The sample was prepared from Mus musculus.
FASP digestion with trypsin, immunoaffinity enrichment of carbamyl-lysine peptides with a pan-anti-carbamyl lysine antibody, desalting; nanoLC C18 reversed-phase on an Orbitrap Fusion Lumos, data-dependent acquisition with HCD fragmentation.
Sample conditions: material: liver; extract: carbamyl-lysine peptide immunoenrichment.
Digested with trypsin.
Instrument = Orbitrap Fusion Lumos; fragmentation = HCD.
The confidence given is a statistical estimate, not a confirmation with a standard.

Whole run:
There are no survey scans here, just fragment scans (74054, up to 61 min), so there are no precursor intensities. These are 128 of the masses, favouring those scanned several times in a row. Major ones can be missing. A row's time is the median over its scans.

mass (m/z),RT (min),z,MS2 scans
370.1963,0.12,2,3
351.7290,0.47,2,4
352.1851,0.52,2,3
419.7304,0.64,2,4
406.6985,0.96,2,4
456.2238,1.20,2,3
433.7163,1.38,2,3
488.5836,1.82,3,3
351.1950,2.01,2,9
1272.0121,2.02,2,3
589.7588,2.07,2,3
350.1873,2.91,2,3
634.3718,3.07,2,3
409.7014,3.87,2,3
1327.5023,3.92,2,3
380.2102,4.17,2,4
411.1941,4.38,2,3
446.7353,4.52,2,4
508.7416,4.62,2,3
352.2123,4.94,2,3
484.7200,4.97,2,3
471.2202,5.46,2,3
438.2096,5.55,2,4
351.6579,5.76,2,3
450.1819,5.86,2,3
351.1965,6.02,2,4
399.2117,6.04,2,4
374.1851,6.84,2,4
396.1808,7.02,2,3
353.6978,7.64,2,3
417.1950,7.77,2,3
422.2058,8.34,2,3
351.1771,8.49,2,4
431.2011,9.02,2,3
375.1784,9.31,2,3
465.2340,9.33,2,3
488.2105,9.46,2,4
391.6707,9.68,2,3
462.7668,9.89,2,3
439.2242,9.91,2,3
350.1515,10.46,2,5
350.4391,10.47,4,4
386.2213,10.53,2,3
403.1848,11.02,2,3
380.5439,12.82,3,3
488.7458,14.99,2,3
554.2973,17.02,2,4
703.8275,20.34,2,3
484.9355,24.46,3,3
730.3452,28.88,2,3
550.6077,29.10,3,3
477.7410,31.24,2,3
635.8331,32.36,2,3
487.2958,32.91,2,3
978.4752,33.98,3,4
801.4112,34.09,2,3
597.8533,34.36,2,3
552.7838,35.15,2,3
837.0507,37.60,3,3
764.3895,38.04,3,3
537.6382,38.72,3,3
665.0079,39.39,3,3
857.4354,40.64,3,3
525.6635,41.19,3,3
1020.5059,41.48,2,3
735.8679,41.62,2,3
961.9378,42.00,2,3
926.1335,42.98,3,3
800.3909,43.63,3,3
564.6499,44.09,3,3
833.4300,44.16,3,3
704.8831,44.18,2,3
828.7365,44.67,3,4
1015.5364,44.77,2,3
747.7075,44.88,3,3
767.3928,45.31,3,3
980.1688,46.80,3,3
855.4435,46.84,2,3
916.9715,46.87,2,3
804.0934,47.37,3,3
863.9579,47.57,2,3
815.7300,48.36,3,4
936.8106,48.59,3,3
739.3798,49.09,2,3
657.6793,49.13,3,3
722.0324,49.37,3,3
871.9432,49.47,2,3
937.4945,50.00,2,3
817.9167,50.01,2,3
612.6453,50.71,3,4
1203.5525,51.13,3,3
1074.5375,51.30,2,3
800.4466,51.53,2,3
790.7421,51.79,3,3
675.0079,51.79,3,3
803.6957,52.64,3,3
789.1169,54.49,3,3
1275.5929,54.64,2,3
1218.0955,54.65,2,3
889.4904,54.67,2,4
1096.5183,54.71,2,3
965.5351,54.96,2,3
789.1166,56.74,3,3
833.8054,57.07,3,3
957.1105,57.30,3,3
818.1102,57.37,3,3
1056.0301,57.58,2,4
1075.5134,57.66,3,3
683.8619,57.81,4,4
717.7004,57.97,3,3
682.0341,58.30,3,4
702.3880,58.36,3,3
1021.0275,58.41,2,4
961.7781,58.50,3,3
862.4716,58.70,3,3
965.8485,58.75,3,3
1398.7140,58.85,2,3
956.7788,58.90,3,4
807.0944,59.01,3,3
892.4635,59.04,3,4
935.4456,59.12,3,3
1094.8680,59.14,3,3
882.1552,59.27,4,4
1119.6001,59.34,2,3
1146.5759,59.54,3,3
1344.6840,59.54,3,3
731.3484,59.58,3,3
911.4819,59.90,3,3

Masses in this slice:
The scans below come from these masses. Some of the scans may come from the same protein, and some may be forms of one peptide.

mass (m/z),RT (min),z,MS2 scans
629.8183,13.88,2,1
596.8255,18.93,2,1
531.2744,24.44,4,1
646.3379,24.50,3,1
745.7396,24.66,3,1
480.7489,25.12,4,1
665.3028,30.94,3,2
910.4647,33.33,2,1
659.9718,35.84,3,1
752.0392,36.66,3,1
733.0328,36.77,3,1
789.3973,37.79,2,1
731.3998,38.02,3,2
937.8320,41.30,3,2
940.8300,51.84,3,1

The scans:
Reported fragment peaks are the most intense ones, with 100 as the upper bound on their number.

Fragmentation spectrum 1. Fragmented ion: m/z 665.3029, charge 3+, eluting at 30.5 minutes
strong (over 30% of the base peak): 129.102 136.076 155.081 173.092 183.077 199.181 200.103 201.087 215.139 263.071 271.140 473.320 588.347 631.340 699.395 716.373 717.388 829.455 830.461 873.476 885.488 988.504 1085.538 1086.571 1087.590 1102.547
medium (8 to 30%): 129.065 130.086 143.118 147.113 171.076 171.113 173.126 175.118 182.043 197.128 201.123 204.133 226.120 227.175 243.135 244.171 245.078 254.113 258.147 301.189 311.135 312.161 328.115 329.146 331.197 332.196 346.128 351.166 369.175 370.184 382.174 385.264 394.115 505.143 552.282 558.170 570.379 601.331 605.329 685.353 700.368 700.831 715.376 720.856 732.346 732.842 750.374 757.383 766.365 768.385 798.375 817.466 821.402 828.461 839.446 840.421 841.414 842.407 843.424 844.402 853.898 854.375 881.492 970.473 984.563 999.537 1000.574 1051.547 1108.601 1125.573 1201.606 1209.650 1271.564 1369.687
Fragment ions: y1-H2O (129.102) | y1-NH3 (130.086) | y1 (147.113) | a2 (173.092) | b2-H2O (183.077) | b2 (201.087) | y2 (204.133) | b3-H2O (254.113) | internal-AAQ (271.140) | internal-VND (329.146) | b4-H2O (382.174) | y4 (473.320) | y5 (588.347) | y6-NH3 (700.368) | y6 (717.388) | y13(2+) (732.346) | y13(2+) iso1 (732.842) | y8 (873.476) | y9 (988.504) | y10 (1102.547) | y11 (1201.606)
Shortlist:
#1 EAAQMDM(ox)VNDGVEDLRGK [fairly high]
#2 EAAQM(ox)DMVNDGVEDLRGK [very low]
Localization is not certain.
From: Glutathione S-transferase P 1 (Gstp1, P19157)
Looks chimeric with: EISGIINAQASPK (2+), giving b2 (243.135) | y3 (331.197) | y6 (601.331) | y7 (715.376) | y8 (828.461)

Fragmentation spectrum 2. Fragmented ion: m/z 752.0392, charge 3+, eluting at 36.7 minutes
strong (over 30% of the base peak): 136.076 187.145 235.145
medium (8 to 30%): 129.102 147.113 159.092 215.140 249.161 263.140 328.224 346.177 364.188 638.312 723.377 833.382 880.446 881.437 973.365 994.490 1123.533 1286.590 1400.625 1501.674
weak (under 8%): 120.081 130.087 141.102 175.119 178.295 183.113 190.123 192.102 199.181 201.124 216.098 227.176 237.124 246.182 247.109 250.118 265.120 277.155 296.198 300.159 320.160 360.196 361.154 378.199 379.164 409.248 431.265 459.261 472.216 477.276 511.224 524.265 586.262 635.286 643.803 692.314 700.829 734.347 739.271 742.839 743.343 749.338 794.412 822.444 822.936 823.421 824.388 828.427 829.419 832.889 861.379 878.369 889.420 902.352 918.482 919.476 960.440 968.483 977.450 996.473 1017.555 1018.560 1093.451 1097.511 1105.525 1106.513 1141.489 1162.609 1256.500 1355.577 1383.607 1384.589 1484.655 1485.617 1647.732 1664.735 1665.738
Fragment ions: y1-H2O (129.102) | y1-NH3 (130.087) | immonium Y (136.076) | y1 (147.113) | internal-VT-H2O (183.113) | internal-TL-CO (187.145) | internal-LI-CO (199.181) | internal-VT (201.124) | internal-TL (215.140) | internal-TN (216.098) | internal-LI (227.176) | a2 (235.145) | y2 (246.182) | internal-IY-CO (249.161) | b2 (263.140) | internal-IY (277.155) | internal-TLI (328.224) | b3-H2O (346.177) | b3 (364.188) | internal-IYT (378.199) | y3 (409.248) | b4-H2O (459.261) | internal-GK(cam)ND (472.216) | b4 (477.276) | y4 (524.265) | y10-NH3(2+) (635.286) | y5 (638.312) | y10(2+) (643.803) | y11-NH3(2+) (692.314) | y11(2+) (700.829) | y12-NH3(2+) (742.839) | y12-NH3(2+) iso1 (743.343) | y6 (823.421) | y13(2+) (832.889) | y7 (880.446) | y14(2+) (889.420) | y8-NH3 (977.450) | y8 (994.490) | y16(2+) (996.473) | y9-H2O (1105.525) | y9-NH3 (1106.513) | y9 (1123.533) | y10 (1286.590) | y11-NH3 (1383.607) | y11 (1400.625) | y12-NH3 (1484.655) | y12 (1501.674) | y13-NH3 (1647.732) | y13 (1664.735) | y13 iso1 (1665.738)
Shortlist:
#1 YVTLIYTNYENGK(cam)NDYVK [fairly high]
From: Glutathione S-transferase P 1 (Gstp1, P19157)

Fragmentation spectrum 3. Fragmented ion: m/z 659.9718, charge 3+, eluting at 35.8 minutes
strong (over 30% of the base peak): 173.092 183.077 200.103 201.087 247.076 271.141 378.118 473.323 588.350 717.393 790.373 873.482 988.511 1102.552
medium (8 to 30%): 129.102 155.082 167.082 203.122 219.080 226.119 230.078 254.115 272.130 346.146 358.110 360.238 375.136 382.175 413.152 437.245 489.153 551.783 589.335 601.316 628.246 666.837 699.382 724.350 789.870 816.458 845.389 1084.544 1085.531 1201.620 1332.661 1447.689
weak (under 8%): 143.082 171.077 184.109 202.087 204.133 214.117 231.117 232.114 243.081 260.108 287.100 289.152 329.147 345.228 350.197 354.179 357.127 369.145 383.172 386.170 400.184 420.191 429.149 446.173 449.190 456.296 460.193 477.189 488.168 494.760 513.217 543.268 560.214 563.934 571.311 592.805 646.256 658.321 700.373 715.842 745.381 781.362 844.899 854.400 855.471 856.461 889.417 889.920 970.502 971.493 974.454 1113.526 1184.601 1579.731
Relative to scan 1, this peptide measures about 15.99 Da lighter. The peaks in common include that scan's y2, y4, y5, y6, y8, y9, y10 and y11. Moved by the same mass, divided by the ion's charge: scan 1's y13(2+) to 724.350.
Fragment ions: y1-H2O (129.102) | internal-AA (143.082) | a2 (173.092) | b2-H2O (183.077) | internal-AQ (200.103) | b2 (201.087) | internal-MV-CO (203.122) | y2 (204.133) | internal-MD-CO (219.080) | internal-ND (230.078) | internal-MV (231.117) | internal-QM-CO (232.114) | internal-MD (247.076) | b3-H2O (254.115) | internal-QM (260.108) | internal-AAQ (271.141) | b3 (272.130) | internal-NDG (287.100) | internal-VND (329.147) | internal-DMV (346.146) | y6-H2O(2+) (350.197) | y3 (360.238) | internal-QMD (375.136) | internal-MDM (378.118) | b4-H2O (382.175) | internal-VNDG (386.170) | b4 (400.184) | y8(2+) (437.245) | internal-AQMD (446.173) | y4-NH3 (456.296) | y4 (473.323) | internal-MDMV (477.189) | y9(2+) (494.760) | b5-H2O (513.217) | y10-NH3(2+) (543.268) | y10(2+) (551.783) | y5 (588.350) | y11-NH3(2+) (592.805) | y11(2+) (601.316) | b6-H2O (628.246) | b6 (646.256) | y12-NH3(2+) (658.321) | y12(2+) (666.837) | y6-H2O (699.382) | y6-NH3 (700.373) | y13-NH3(2+) (715.842) | y6 (717.393) | y13(2+) (724.350) | y14-NH3(2+) (781.362) | y14(2+) (789.870) | y14(2+) iso1 (790.373) | y7 (816.458) | y15-H2O(2+) (844.899) | y15-NH3(2+) (845.389) | y8-H2O (855.471) | y8-NH3 (856.461) | y8 (873.482) | y16(2+) (889.417) | y16(2+) iso1 (889.920) | y9-H2O (970.502) | y9-NH3 (971.493) | y9 (988.511) | y10-H2O (1084.544) | y10-NH3 (1085.531) | y10 (1102.552) | y11-NH3 (1184.601) | y11 (1201.620) | y12 (1332.661) | y13 (1447.689)
Shortlist:
#1 EAAQMDMVNDGVEDLRGK [high]
From: Glutathione S-transferase P 1 (Gstp1, P19157)

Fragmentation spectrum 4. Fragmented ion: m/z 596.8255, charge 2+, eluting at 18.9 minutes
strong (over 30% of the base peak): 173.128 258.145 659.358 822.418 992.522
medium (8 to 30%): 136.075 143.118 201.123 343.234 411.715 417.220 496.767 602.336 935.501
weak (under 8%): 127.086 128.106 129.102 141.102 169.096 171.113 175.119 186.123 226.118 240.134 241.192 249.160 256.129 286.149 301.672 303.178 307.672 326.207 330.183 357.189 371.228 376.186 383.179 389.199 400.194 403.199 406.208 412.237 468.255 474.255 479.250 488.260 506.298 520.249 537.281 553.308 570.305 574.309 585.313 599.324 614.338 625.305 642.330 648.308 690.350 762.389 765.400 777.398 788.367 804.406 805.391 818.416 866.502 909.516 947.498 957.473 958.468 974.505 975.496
Fragment ions: immonium Y (136.075) | internal-LG-CO (143.118) | internal-LG (171.113) | a2 (173.128) | y1 (175.119) | b2 (201.123) | b3-H2O (240.134) | b3 (258.145) | y2-NH3 (286.149) | y2 (303.178) | y5(2+) (330.183) | a4 (343.234) | internal-GK(cam)N (357.189) | b4 (371.228) | y3-NH3 (400.194) | y6-NH3(2+) (403.199) | internal-YGK(cam) (406.208) | y6(2+) (411.715) | y3 (417.220) | y7(2+) (468.255) | y8(2+) (496.767) | internal-YGK(cam)N (520.249) | y9(2+) (553.308) | y4-NH3 (585.313) | y4 (602.336) | y5-NH3 (642.330) | y5 (659.358) | y6-NH3 (805.391) | y6 (822.418) | y7 (935.501) | y8-NH3 (975.496) | y8 (992.522)
Shortlist:
#1 SLGLYGK(cam)NQR [fairly high]
From: Glutathione S-transferase P 1 (Gstp1, P19157) (or a close relative)

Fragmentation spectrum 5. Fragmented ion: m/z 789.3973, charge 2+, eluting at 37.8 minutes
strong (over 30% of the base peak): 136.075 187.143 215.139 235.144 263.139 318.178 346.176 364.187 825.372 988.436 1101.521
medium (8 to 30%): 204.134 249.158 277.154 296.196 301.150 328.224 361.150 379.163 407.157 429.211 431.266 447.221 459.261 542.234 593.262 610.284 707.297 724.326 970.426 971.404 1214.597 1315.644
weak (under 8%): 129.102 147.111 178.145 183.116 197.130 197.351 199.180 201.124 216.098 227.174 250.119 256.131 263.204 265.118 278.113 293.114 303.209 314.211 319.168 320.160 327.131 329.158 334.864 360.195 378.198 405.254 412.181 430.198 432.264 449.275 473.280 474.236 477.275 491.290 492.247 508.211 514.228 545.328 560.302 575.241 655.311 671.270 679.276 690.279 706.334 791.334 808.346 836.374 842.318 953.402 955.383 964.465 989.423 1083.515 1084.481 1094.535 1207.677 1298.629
Relative to scan 2, this peptide measures about 676.32 Da lighter. The peaks in common include that scan's b2, b3, b4 and y1. Moved by the same mass: that scan's y7 to 204.134 (y2 here), y8 to 318.178 (y3 here), y9 to 447.221 (y4 here), y10 to 610.284 (y5 here), y11 to 724.326 (y6 here).
Fragment ions: y1-H2O (129.102) | immonium Y (136.075) | y1 (147.111) | internal-TL-CO (187.143) | internal-TL-H2O (197.130) | internal-LI-CO (199.180) | internal-VT (201.124) | y2 (204.134) | internal-TL (215.139) | internal-TN (216.098) | internal-LI (227.174) | a2 (235.144) | internal-IY-CO (249.158) | internal-NY-CO (250.119) | b2 (263.139) | internal-YT (265.118) | internal-IY (277.154) | internal-NY (278.113) | internal-YE (293.114) | y3-NH3 (301.150) | y3 (318.178) | internal-TLI (328.224) | b3-H2O (346.176) | internal-YTN-H2O (361.150) | b3 (364.187) | internal-YTN (379.163) | internal-NYE (407.157) | y4-H2O (429.211) | y4-NH3 (430.198) | y4 (447.221) | a4 (449.275) | b4-H2O (459.261) | b4 (477.275) | internal-TLIY (491.290) | internal-IYTN (492.247) | y5-NH3 (593.262) | y5 (610.284) | y6-NH3 (707.297) | y6 (724.326) | y7-NH3 (808.346) | y7 (825.372) | y8-H2O (970.426) | y8-NH3 (971.404) | y8 (988.436) | y9-H2O (1083.515) | y9 (1101.521) | y10 (1214.597) | y11-NH3 (1298.629) | y11 (1315.644)
Shortlist:
#1 YVTLIYTNYENGK [high]
From: Glutathione S-transferase P 1 (Gstp1, P19157)

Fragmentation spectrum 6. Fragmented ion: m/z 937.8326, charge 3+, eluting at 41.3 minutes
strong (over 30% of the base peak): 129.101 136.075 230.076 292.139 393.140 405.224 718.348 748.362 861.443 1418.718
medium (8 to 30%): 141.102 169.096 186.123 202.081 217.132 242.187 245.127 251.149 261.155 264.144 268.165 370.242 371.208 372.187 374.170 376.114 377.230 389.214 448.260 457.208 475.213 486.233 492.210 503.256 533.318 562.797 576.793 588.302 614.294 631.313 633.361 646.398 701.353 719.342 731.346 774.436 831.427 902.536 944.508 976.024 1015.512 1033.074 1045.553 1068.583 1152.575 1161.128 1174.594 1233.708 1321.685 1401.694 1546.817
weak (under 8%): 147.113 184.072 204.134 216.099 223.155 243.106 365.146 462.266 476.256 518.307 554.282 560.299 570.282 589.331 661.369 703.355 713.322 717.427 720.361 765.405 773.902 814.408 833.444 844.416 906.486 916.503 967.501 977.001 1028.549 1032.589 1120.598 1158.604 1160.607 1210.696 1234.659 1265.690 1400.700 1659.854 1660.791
Fragment ions: y1-H2O (129.101) | immonium Y (136.075) | y1 (147.113) | y2-H2O (186.123) | a2 (202.081) | y2 (204.134) | internal-SQ (216.099) | internal-PF-CO (217.132) | internal-HL-CO (223.155) | b2 (230.076) | internal-LK (242.187) | internal-QN (243.106) | internal-PF (245.127) | internal-HL (251.149) | y3 (261.155) | internal-LPG (268.165) | internal-PGH (292.139) | a3 (365.146) | internal-K(cam)AL (370.242) | y4-NH3 (372.187) | internal-PFE (374.170) | b3-NH3 (376.114) | y4 (389.214) | b3 (393.140) | internal-LPGH (405.224) | y5-NH3 (486.233) | b4 (492.210) | y5 (503.256) | internal-PGHLK (533.318) | b10(2+) (576.793) | internal-PFETL (588.302) | y6-NH3 (614.294) | y6 (631.313) | y13-NH3(2+) (701.353) | y7 (718.348) | a6 (720.361) | b6-NH3 (731.346) | b6 (748.362) | y14-NH3(2+) (765.405) | y14(2+) (773.902) | y8-NH3 (814.408) | y8 (831.427) | a7 (833.444) | b7-NH3 (844.416) | b7 (861.443) | y9 (944.508) | y18-NH3(2+) (967.501) | y18(2+) (976.024) | b9 (1015.512) | y10-NH3 (1028.549) | y10 (1045.553) | b10 (1152.575) | y11 (1174.594) | y12 (1321.685) | y13-H2O (1400.700) | y13-NH3 (1401.694) | y13 (1418.718) | y14 (1546.817)
Shortlist:
#1 NDYVK(cam)ALPGHLKPFETLLSQNQGGK [medium]
From: Glutathione S-transferase P 1 (Gstp1, P19157) (or a close relative), if the peptide is right

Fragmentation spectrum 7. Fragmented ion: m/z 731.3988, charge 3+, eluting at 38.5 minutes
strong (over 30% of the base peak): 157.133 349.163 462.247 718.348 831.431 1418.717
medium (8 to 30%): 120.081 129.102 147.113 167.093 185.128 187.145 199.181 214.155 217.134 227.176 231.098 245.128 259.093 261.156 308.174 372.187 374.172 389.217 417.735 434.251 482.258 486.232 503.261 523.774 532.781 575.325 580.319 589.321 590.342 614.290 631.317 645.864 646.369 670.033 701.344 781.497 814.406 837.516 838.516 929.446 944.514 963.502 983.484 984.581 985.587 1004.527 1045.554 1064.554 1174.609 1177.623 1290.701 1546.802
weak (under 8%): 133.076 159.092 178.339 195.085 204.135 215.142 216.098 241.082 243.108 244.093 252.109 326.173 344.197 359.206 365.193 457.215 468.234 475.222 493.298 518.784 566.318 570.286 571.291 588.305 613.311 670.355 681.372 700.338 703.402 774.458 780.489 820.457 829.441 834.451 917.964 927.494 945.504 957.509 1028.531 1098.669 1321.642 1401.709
Fragment ions: immonium F (120.081) | y1-H2O (129.102) | y1 (147.113) | a2 (157.133) | b2 (185.128) | internal-LL-CO (199.181) | y2 (204.135) | internal-SQ (216.098) | internal-PF-CO (217.134) | internal-LL (227.176) | internal-ET (231.098) | internal-QN (243.108) | internal-PF (245.128) | internal-GH(cam) (252.109) | y3 (261.156) | internal-H(cam)L (308.174) | internal-PGH(cam) (349.163) | internal-GH(cam)L (365.193) | y4-NH3 (372.187) | internal-PFE (374.172) | y4 (389.217) | internal-LPGH(cam) (462.247) | y5-NH3 (486.232) | y5 (503.261) | internal-PFETL (588.305) | internal-PGH(cam)LK (590.342) | y6-NH3 (614.290) | y6 (631.317) | b6 (646.369) | b12(2+) (681.372) | y7-H2O (700.338) | y13-NH3(2+) (701.344) | y7 (718.348) | b7 (774.458) | y8-NH3 (814.406) | y8 (831.431) | y16(2+) (927.494) | y9 (944.514) | b17-H2O(2+) (957.509) | y18(2+) (1004.527) | y10-NH3 (1028.531) | y10 (1045.554) | y11 (1174.609) | y13-NH3 (1401.709) | y13 (1418.717) | y14 (1546.802)
Shortlist:
#1 ALPGH(cam)LKPFETLLSQNQGGK [low]
#2 ALPGHLK(cam)PFETLLSQNQGGK [very low]
Localization is not certain.
From: Glutathione S-transferase P 1 (Gstp1, P19157) (or a close relative), if the peptide is right

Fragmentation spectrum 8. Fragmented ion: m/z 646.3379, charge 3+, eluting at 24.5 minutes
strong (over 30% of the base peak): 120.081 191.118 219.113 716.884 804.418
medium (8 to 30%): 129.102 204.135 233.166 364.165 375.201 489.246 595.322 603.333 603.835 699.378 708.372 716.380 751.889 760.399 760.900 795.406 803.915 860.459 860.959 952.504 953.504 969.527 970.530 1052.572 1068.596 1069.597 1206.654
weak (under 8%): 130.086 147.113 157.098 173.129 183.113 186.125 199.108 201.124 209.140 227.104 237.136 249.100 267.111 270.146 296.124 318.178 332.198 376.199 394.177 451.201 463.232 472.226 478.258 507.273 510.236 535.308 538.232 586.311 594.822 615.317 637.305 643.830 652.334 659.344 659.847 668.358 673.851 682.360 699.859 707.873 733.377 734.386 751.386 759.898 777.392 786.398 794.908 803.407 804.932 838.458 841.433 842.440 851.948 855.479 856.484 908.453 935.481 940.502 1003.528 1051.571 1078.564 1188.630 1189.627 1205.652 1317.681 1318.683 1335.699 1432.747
Fragment ions: immonium F (120.081) | y1-H2O (129.102) | y1-NH3 (130.086) | y1 (147.113) | internal-LS-CO (173.129) | internal-LS-H2O (183.113) | y2-H2O (186.125) | a2 (191.118) | internal-PE-CO (199.108) | internal-LS (201.124) | y2 (204.135) | internal-HV-CO (209.140) | b2 (219.113) | internal-PE (227.104) | internal-HV (237.136) | internal-EH-H2O (249.100) | internal-EH (267.111) | y3 (318.178) | b3 (332.198) | internal-PEH (364.165) | y4 (375.201) | internal-PEHV (463.232) | y5 (489.246) | y11-NH3(2+) (594.822) | y11(2+) (603.333) | b12-H2O(2+) (659.344) | b12-H2O(2+) iso1 (659.847) | y7-NH3 (682.360) | y7 (699.378) | y13-NH3(2+) (707.873) | y13(2+) (716.380) | internal-PEHVNR (733.377) | y14-NH3(2+) (751.386) | y14-NH3(2+) iso1 (751.889) | y14(2+) (759.898) | y15-NH3(2+) (794.908) | y15(2+) (803.407) | y8-NH3 (838.458) | y8 (855.479) | y8 iso1 (856.484) | y9-NH3 (952.504) | y9-NH3 iso1 (953.504) | y9 (969.527) | y10-NH3 (1051.571) | y10-NH3 iso1 (1052.572) | y10 (1068.596) | y11-NH3 (1188.630) | y11 (1205.652) | b12-H2O (1317.681) | b12-H2O iso1 (1318.683) | b12 (1335.699)
Shortlist:
#1 AFLSSPEHVNRPINGNGK [high]
From: Glutathione S-transferase P 1 (Gstp1, P19157) (or a close relative)

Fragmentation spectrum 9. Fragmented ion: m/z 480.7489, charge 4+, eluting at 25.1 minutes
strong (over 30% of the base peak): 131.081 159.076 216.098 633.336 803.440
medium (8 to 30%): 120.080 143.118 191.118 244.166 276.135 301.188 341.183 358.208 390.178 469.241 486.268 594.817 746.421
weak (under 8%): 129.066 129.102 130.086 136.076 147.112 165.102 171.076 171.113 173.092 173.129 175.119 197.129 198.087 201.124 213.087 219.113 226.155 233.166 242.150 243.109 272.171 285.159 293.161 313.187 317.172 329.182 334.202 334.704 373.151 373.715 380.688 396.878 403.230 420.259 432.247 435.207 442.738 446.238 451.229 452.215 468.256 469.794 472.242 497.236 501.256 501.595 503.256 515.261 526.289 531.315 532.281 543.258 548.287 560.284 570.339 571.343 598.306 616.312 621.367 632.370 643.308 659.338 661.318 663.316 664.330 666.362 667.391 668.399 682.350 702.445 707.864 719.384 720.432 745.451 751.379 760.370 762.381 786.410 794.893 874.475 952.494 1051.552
Fragment ions: immonium F (120.080) | y1-H2O (129.102) | y1-NH3 (130.086) | y1 (147.112) | a2 (191.118) | b2 (219.113) | y11(3+) (396.878) | b8(2+) (435.207) | y13(3+) (472.242) | y14(3+) (501.256) | y14(3+) iso1 (501.595) | y10(2+) (526.289) | y11(2+) (594.817) | y12(2+) (659.338) | y7 (682.350) | y13(2+) (707.864) | y14(2+) (751.379) | y15(2+) (794.893) | y9 (952.494) | y10 (1051.552)
Shortlist:
#1 AFLSSPEHVNRPIN(-nh3)GNGK [very low]
#2 AFLSSPEHVNRPINGN(-nh3)GK [very low]
Localization is not certain.
From: Glutathione S-transferase P 1 (Gstp1, P19157) (or a close relative), if the peptide is right

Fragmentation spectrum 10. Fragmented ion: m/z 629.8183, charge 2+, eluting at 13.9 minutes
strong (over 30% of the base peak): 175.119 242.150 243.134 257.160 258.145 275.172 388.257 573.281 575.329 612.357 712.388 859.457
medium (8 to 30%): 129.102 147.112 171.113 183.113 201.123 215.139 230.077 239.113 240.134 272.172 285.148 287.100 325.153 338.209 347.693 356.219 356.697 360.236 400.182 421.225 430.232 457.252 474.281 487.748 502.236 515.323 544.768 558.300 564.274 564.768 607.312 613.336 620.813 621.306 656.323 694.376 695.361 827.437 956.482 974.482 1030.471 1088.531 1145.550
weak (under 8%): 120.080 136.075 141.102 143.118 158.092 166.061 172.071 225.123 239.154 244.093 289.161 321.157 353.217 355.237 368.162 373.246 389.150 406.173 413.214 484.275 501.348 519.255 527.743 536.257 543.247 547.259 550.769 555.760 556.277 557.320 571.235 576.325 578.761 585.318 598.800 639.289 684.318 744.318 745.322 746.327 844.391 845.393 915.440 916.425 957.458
Fragment ions: immonium F (120.080) | a2 (143.118) | y1-NH3 (158.092) | b2 (171.113) | internal-GN (172.071) | y1 (175.119) | internal-ND (230.077) | internal-HT (239.113) | a3 (257.160) | internal-GND (287.100) | y5-H2O(2+) (347.693) | y5(2+) (356.697) | y2 (360.236) | b4 (400.182) | y6-H2O(2+) (421.225) | y6(2+) (430.232) | y3-NH3 (457.252) | y3 (474.281) | y7(2+) (487.748) | a5 (519.255) | y8-NH3(2+) (536.257) | y8(2+) (544.768) | b5 (547.259) | y4-H2O (557.320) | y4-NH3 (558.300) | y9-H2O(2+) (564.274) | y9-NH3(2+) (564.768) | y9(2+) (573.281) | y4 (575.329) | precursor-H2O(2+) (620.813) | precursor-NH3(2+) (621.306) | a6 (656.323) | b6 (684.318) | y5-H2O (694.376) | y5-NH3 (695.361) | y5 (712.388) | y6 (859.457) | y7-H2O (956.482) | y7-NH3 (957.458) | y7 (974.482) | y8 (1088.531) | y9 (1145.550)
Shortlist:
#1 LGNDFHTNK(cam)R [fairly high]
From: Small ribosomal subunit protein eS17 (Rps17, P63276)

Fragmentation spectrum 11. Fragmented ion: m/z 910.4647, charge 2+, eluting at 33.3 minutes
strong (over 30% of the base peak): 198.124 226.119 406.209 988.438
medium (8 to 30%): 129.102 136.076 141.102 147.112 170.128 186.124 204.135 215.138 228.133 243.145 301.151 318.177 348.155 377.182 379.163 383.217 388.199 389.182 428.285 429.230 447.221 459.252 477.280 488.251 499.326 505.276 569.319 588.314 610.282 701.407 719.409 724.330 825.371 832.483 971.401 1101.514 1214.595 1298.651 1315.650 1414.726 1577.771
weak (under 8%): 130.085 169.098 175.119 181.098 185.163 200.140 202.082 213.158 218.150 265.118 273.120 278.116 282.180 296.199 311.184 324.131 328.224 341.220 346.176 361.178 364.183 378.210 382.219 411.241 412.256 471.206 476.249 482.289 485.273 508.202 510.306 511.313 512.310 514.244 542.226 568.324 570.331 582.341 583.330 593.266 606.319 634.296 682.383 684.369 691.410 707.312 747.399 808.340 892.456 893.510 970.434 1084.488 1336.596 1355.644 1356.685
Relative to scan 5, the neutral mass is about 242.13 Da heavier. Shared peaks include that scan's y4, y5, y6, y7, y8, y9, y10 and y11. Moved by the same mass: that scan's b2 to 505.276 (b4 here), b3 to 606.319 (b5 here), b4 to 719.409 (b6 here).
Fragment ions: y1-H2O (129.102) | y1-NH3 (130.085) | immonium Y (136.076) | y1 (147.112) | y2-H2O (186.124) | y2 (204.135) | internal-TL (215.138) | b2-NH3 (226.119) | b2 (243.145) | internal-YT (265.118) | internal-NY (278.116) | y3-NH3 (301.151) | y3 (318.177) | internal-TLI (328.224) | a3 (378.210) | internal-YTN (379.163) | b3-H2O (388.199) | b3-NH3 (389.182) | b3 (406.209) | y4 (447.221) | a4 (477.280) | b4-NH3 (488.251) | b4 (505.276) | internal-TNYE (508.202) | internal-YTNY (542.226) | b5-H2O (588.314) | y5-NH3 (593.266) | b5 (606.319) | y5 (610.282) | a6 (691.410) | b6-H2O (701.407) | b6 (719.409) | y6 (724.330) | y7-NH3 (808.340) | y7 (825.371) | b7 (832.483) | y8-H2O (970.434) | y8-NH3 (971.401) | y8 (988.438) | y9-NH3 (1084.488) | y9 (1101.514) | y10 (1214.595) | y11 (1315.650) | b11-NH3 (1356.685) | y12 (1414.726) | y13 (1577.771)
Shortlist:
#1 GK(cam)YVTLIYTNYENGK [low]
#2 (cam)-GKYVTLIYTNYENGK [very low]
Localization is not certain.
From: Glutathione S-transferase P 1 (Gstp1, P19157), if the peptide is right

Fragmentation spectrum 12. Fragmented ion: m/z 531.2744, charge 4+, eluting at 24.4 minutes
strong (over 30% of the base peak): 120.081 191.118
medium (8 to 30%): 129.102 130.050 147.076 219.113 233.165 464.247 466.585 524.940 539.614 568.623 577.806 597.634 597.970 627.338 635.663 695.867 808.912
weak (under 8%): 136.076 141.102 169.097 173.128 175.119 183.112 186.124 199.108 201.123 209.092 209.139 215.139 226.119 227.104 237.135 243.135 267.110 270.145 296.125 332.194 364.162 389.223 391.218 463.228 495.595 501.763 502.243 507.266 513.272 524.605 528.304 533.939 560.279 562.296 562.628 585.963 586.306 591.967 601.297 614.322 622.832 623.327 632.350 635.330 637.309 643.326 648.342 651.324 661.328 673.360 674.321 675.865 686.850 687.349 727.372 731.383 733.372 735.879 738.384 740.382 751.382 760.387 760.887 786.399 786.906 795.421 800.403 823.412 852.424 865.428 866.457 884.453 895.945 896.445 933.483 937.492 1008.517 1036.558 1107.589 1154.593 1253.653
Against scan 8, the neutral mass is about 185.08 Da heavier. Recurring here: scan 8's b2 and b3. Moved by the same mass: that scan's y4 to 560.279 (y5 here), y5 to 674.321 (y6 here), y7 to 884.453 (y8 here), y9 to 1154.593 (y10 here), y10 to 1253.653 (y11 here).
Fragment ions: immonium F (120.081) | y1-NH3 (130.050) | y1 (147.076) | internal-LS-CO (173.128) | internal-LS-H2O (183.112) | a2 (191.118) | internal-PE-CO (199.108) | internal-LS (201.123) | internal-PE-H2O (209.092) | internal-HV-CO (209.139) | b2 (219.113) | internal-PE (227.104) | internal-HV (237.135) | internal-EH (267.110) | b3 (332.194) | internal-PEH (364.162) | internal-PEHV (463.228) | y12(3+) (464.247) | y13(3+) (507.266) | y14(3+) (539.614) | y5 (560.279) | y15(3+) (568.623) | y10(2+) (577.806) | b17(3+) (597.634) | b17(3+) iso1 (597.970) | y11(2+) (627.338) | y17(3+) (635.330) | y17(3+) iso1 (635.663) | y6 (674.321) | y12-NH3(2+) (687.349) | y12(2+) (695.867) | internal-PEHVNR (733.372) | y13-H2O(2+) (751.382) | y13(2+) (760.387) | y13(2+) iso1 (760.887) | y14-NH3(2+) (800.403) | y14(2+) (808.912) | y15(2+) (852.424) | y8 (884.453) | b17(2+) (895.945) | b17(2+) iso1 (896.445) | y10 (1154.593) | y11 (1253.653)
Shortlist:
#1 AFLSSPEHVNRPINGNGK(cam)Q [medium]
From: Glutathione S-transferase P 1 (Gstp1, P19157) (or a close relative), if the peptide is right

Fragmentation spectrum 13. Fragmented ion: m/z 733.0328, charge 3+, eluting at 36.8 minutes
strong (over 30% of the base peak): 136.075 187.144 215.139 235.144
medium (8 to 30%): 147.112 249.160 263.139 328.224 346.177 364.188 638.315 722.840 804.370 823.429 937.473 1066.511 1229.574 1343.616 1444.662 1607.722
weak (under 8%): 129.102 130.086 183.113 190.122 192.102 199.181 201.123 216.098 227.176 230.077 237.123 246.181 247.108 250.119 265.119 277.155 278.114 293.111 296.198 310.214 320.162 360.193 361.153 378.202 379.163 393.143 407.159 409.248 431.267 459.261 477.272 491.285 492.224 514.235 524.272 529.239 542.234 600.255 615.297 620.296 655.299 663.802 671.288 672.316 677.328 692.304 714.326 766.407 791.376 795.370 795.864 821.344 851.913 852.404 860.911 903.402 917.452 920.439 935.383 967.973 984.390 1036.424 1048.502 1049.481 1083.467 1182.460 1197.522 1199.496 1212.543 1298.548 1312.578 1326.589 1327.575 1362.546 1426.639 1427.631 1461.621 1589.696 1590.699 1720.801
Compared with scan 2, the neutral mass is about 57.02 Da lighter. Recurring here: that scan's b2, b3, b4, y1, y2, y3, y4 and y5. Moved by the same mass: that scan's y6 to 766.407, y7 to 823.429, y8 to 937.473, y9 to 1066.511, y10 to 1229.574.
Fragment ions: y1-H2O (129.102) | y1-NH3 (130.086) | immonium Y (136.075) | y1 (147.112) | internal-VT-H2O (183.113) | internal-TL-CO (187.144) | internal-LI-CO (199.181) | internal-VT (201.123) | internal-TL (215.139) | internal-TN (216.098) | internal-LI (227.176) | internal-ND (230.077) | a2 (235.144) | internal-YT-CO (237.123) | y2 (246.181) | internal-YT-H2O (247.108) | internal-IY-CO (249.160) | internal-NY-CO (250.119) | b2 (263.139) | internal-YT (265.119) | internal-IY (277.155) | internal-NY (278.114) | internal-YE (293.111) | internal-TLI-H2O (310.214) | internal-TLI (328.224) | b3-H2O (346.177) | internal-IYT-H2O (360.193) | internal-YTN-H2O (361.153) | b3 (364.188) | internal-IYT (378.202) | internal-YTN (379.163) | internal-NDY (393.143) | y3 (409.248) | b4-H2O (459.261) | b4 (477.272) | internal-TLIY (491.285) | y4 (524.272) | y10(2+) (615.297) | y5-H2O (620.296) | y5 (638.315) | y11-NH3(2+) (663.802) | y11(2+) (672.316) | y12-NH3(2+) (714.326) | y12(2+) (722.840) | y6 (766.407) | y13-H2O(2+) (795.370) | y13-NH3(2+) (795.864) | y13(2+) (804.370) | y7 (823.429) | y14-H2O(2+) (851.913) | y14-NH3(2+) (852.404) | y14(2+) (860.911) | y15(2+) (917.452) | y8-NH3 (920.439) | y8 (937.473) | y16(2+) (967.973) | y9-H2O (1048.502) | y9-NH3 (1049.481) | y9 (1066.511) | y10-NH3 (1212.543) | y10 (1229.574) | y11-NH3 (1326.589) | y11 (1343.616) | y12-H2O (1426.639) | y12-NH3 (1427.631) | y12 (1444.662) | y13-H2O (1589.696) | y13-NH3 (1590.699) | y13 (1607.722) | y14 (1720.801)
Shortlist:
#1 YVTLIYTNYENGKNDYVK [high]
From: Glutathione S-transferase P 1 (Gstp1, P19157)

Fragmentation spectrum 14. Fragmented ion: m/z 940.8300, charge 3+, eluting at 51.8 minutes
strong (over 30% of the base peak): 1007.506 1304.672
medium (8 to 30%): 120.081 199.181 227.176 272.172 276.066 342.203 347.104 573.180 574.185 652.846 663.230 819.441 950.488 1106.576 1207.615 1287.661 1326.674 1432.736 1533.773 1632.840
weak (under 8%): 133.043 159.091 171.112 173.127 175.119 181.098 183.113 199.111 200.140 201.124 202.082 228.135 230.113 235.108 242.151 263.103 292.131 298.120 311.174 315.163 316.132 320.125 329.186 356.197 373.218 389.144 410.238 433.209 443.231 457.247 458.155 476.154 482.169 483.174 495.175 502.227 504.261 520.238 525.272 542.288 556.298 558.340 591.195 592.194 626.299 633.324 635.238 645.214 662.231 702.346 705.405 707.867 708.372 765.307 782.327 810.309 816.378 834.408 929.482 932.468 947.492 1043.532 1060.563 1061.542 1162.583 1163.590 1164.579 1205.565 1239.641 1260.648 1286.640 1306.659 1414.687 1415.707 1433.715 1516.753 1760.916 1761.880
Fragment ions: immonium F (120.081) | internal-SL-CO (173.127) | y1 (175.119) | internal-SL-H2O (183.113) | a2 (199.181) | internal-NL-CO (200.140) | internal-SL (201.124) | internal-SN (202.082) | b2 (227.176) | internal-NL (228.135) | internal-TQ (230.113) | internal-DF-CO (235.108) | internal-LQ (242.151) | internal-DF (263.103) | y2 (272.172) | internal-FGS (292.131) | internal-DFG (320.125) | b3 (342.203) | y3-NH3 (356.197) | y3 (373.218) | internal-LDFG (433.209) | y8(2+) (504.261) | y4 (558.340) | b6 (633.324) | y11(2+) (652.846) | y5 (705.405) | y12-H2O(2+) (707.867) | y12-NH3(2+) (708.372) | y6 (819.441) | b9-H2O (929.482) | y7-H2O (932.468) | b9 (947.492) | y7 (950.488) | y8 (1007.506) | b10-NH3 (1043.532) | b10 (1060.563) | y9 (1106.576) | y10 (1207.615) | y11-NH3 (1287.661) | y11 (1304.672) | y12-NH3 (1415.707) | y12 (1432.736) | y13-NH3 (1516.753) | y13 (1533.773) | y14 (1632.840) | y15 (1760.916)
Shortlist:
#1 LLDFGSLSNLQVTQPTVGMNFK(cam)TPR [fairly high]
From: Small ribosomal subunit protein eS17 (Rps17, P63276)

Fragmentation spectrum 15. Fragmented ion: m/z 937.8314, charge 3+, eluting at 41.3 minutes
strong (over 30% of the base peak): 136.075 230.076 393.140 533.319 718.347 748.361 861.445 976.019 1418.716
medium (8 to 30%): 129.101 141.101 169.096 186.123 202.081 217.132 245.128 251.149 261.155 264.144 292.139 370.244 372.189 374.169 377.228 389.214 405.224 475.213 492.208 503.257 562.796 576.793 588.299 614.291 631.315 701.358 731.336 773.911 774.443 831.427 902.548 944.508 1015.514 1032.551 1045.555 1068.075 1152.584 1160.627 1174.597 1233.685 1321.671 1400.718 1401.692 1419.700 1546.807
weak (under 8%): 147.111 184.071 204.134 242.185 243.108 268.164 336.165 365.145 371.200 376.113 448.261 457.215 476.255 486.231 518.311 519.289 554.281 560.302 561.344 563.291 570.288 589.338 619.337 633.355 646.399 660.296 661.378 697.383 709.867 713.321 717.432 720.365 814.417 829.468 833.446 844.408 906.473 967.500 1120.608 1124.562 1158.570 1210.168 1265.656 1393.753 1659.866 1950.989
Fragment ions: y1-H2O (129.101) | immonium Y (136.075) | y1 (147.111) | y2-H2O (186.123) | a2 (202.081) | y2 (204.134) | internal-PF-CO (217.132) | b2 (230.076) | internal-LK (242.185) | internal-QN (243.108) | internal-PF (245.128) | internal-HL (251.149) | y3 (261.155) | internal-LPG (268.164) | internal-PGH (292.139) | a3 (365.145) | internal-K(cam)AL (370.244) | y4-H2O (371.200) | y4-NH3 (372.189) | internal-PFE (374.169) | b3-NH3 (376.113) | y4 (389.214) | b3 (393.140) | internal-LPGH (405.224) | y5-NH3 (486.231) | b4 (492.208) | y5 (503.257) | internal-YVK(cam)A (519.289) | internal-PGHLK (533.319) | b10(2+) (576.793) | internal-PFETL (588.299) | y6-NH3 (614.291) | y6 (631.315) | b5-NH3 (660.296) | b12(2+) (697.383) | y13-NH3(2+) (701.358) | y13(2+) (709.867) | y7 (718.347) | a6 (720.365) | b6-NH3 (731.336) | b6 (748.361) | y14(2+) (773.911) | y8-NH3 (814.417) | y8 (831.427) | a7 (833.446) | b7-NH3 (844.408) | b7 (861.445) | y9 (944.508) | y18-NH3(2+) (967.500) | y18(2+) (976.019) | b9 (1015.514) | y19(2+) (1032.551) | y10 (1045.555) | y20(2+) (1068.075) | b10 (1152.584) | y21(2+) (1160.627) | y11 (1174.597) | y22(2+) (1210.168) | b11 (1265.656) | y12 (1321.671) | b12 (1393.753) | y13-H2O (1400.718) | y13-NH3 (1401.692) | y13 (1418.716) | y14 (1546.807)
Shortlist:
#1 NDYVK(cam)ALPGHLKPFETLLSQNQGGK [fairly high]
From: Glutathione S-transferase P 1 (Gstp1, P19157) (or a close relative)

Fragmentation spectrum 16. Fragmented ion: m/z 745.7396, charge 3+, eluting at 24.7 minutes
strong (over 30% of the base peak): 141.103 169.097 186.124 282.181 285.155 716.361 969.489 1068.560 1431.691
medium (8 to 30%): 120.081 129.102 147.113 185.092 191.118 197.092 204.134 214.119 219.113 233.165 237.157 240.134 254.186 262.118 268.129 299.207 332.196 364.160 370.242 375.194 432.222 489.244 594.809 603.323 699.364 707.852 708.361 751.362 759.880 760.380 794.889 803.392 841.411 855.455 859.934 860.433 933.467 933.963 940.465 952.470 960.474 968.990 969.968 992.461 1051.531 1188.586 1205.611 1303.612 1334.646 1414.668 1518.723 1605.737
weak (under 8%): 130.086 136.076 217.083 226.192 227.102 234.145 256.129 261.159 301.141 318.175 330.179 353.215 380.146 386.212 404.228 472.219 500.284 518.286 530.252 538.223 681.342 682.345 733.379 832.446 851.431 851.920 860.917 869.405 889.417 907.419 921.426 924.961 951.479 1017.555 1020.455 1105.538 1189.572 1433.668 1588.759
Relative to scan 8, this peptide measures about 298.21 Da heavier. Shared peaks include that scan's y2, y3, y4, y5, y7, y11(2+), y14(2+) and y15(2+).
Fragment ions: immonium F (120.081) | y1-H2O (129.102) | y1-NH3 (130.086) | b2-H2O(2+) (141.103) | y1 (147.113) | y2-H2O (186.124) | y2 (204.134) | b2-NH3 (282.181) | internal-ING (285.155) | b2 (299.207) | y3 (318.175) | internal-AFL (332.196) | b3-NH3 (353.215) | internal-PEH (364.160) | b3 (370.242) | y4 (375.194) | internal-K(cam)AF (404.228) | y5-NH3 (472.219) | y5 (489.244) | b4-NH3 (500.284) | y11-NH3(2+) (594.809) | y11(2+) (603.323) | y7-NH3 (682.345) | y7 (699.364) | y13-NH3(2+) (707.852) | y13(2+) (716.361) | y14-NH3(2+) (751.362) | y14(2+) (759.880) | y14(2+) iso1 (760.380) | y15-NH3(2+) (794.889) | y15(2+) (803.392) | y16-NH3(2+) (851.431) | y8 (855.455) | y16(2+) (859.934) | y16(2+) iso1 (860.433) | y17-NH3(2+) (924.961) | y17(2+) (933.467) | y17(2+) iso1 (933.963) | y9-NH3 (952.470) | y18-NH3(2+) (960.474) | y18(2+) (968.990) | y10 (1068.560) | y15-NH3 (1588.759)
Shortlist:
#1 IK(cam)AFLSSPEHVNRPINGNGK [low]
#2 (cam)-IKAFLSSPEHVNRPINGNGK [very low]
Localization is not certain.
From: Glutathione S-transferase P 1 (Gstp1, P19157) (or a close relative), if the peptide is right

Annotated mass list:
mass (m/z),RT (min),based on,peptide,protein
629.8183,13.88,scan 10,LGNDFHTNK(cam)R,Rps17
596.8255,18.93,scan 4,SLGLYGK(cam)NQR,Gstp1 (or a close relative)
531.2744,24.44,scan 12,AFLSSPEHVNRPINGNGK(cam)Q (uncertain),"Gstp1 (or a close relative), if the peptide is right"
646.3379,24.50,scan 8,AFLSSPEHVNRPINGNGK,Gstp1 (or a close relative)
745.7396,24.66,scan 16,IK(cam)AFLSSPEHVNRPINGNGK (uncertain),"Gstp1 (or a close relative), if the peptide is right"
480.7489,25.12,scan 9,AFLSSPEHVNRPIN(-nh3)GNGK (only a guess),"Gstp1 (or a close relative), if the peptide is right"
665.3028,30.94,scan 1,EAAQMDM(ox)VNDGVEDLRGK (site uncertain),Gstp1
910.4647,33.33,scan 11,GK(cam)YVTLIYTNYENGK (uncertain),"Gstp1, if the peptide is right"
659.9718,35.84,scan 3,EAAQMDMVNDGVEDLRGK,Gstp1
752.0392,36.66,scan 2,YVTLIYTNYENGK(cam)NDYVK,Gstp1
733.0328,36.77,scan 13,YVTLIYTNYENGKNDYVK,Gstp1
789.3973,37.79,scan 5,YVTLIYTNYENGK,Gstp1
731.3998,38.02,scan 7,ALPGH(cam)LKPFETLLSQNQGGK (uncertain),"Gstp1 (or a close relative), if the peptide is right"
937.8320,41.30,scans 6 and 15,NDYVK(cam)ALPGHLKPFETLLSQNQGGK,Gstp1 (or a close relative)
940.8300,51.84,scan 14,LLDFGSLSNLQVTQPTVGMNFK(cam)TPR,Rps17

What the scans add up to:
- Scans 1, 2, 3, 4, 5, 8, 13 and 15: 6 peptides of Glutathione S-transferase P 1 (Gstp1, P19157). These scans cover residues 76-141 and 192-209 of its 210 residues. 3 of the peptides could also come from a close relative. Scans 6, 7, 9, 11, 12 and 16 may belong here too.
- Scans 10 and 14: 2 peptides of Small ribosomal subunit protein eS17 (Rps17, P63276). These scans cover residues 24-33 and 108-132 of its 135 residues.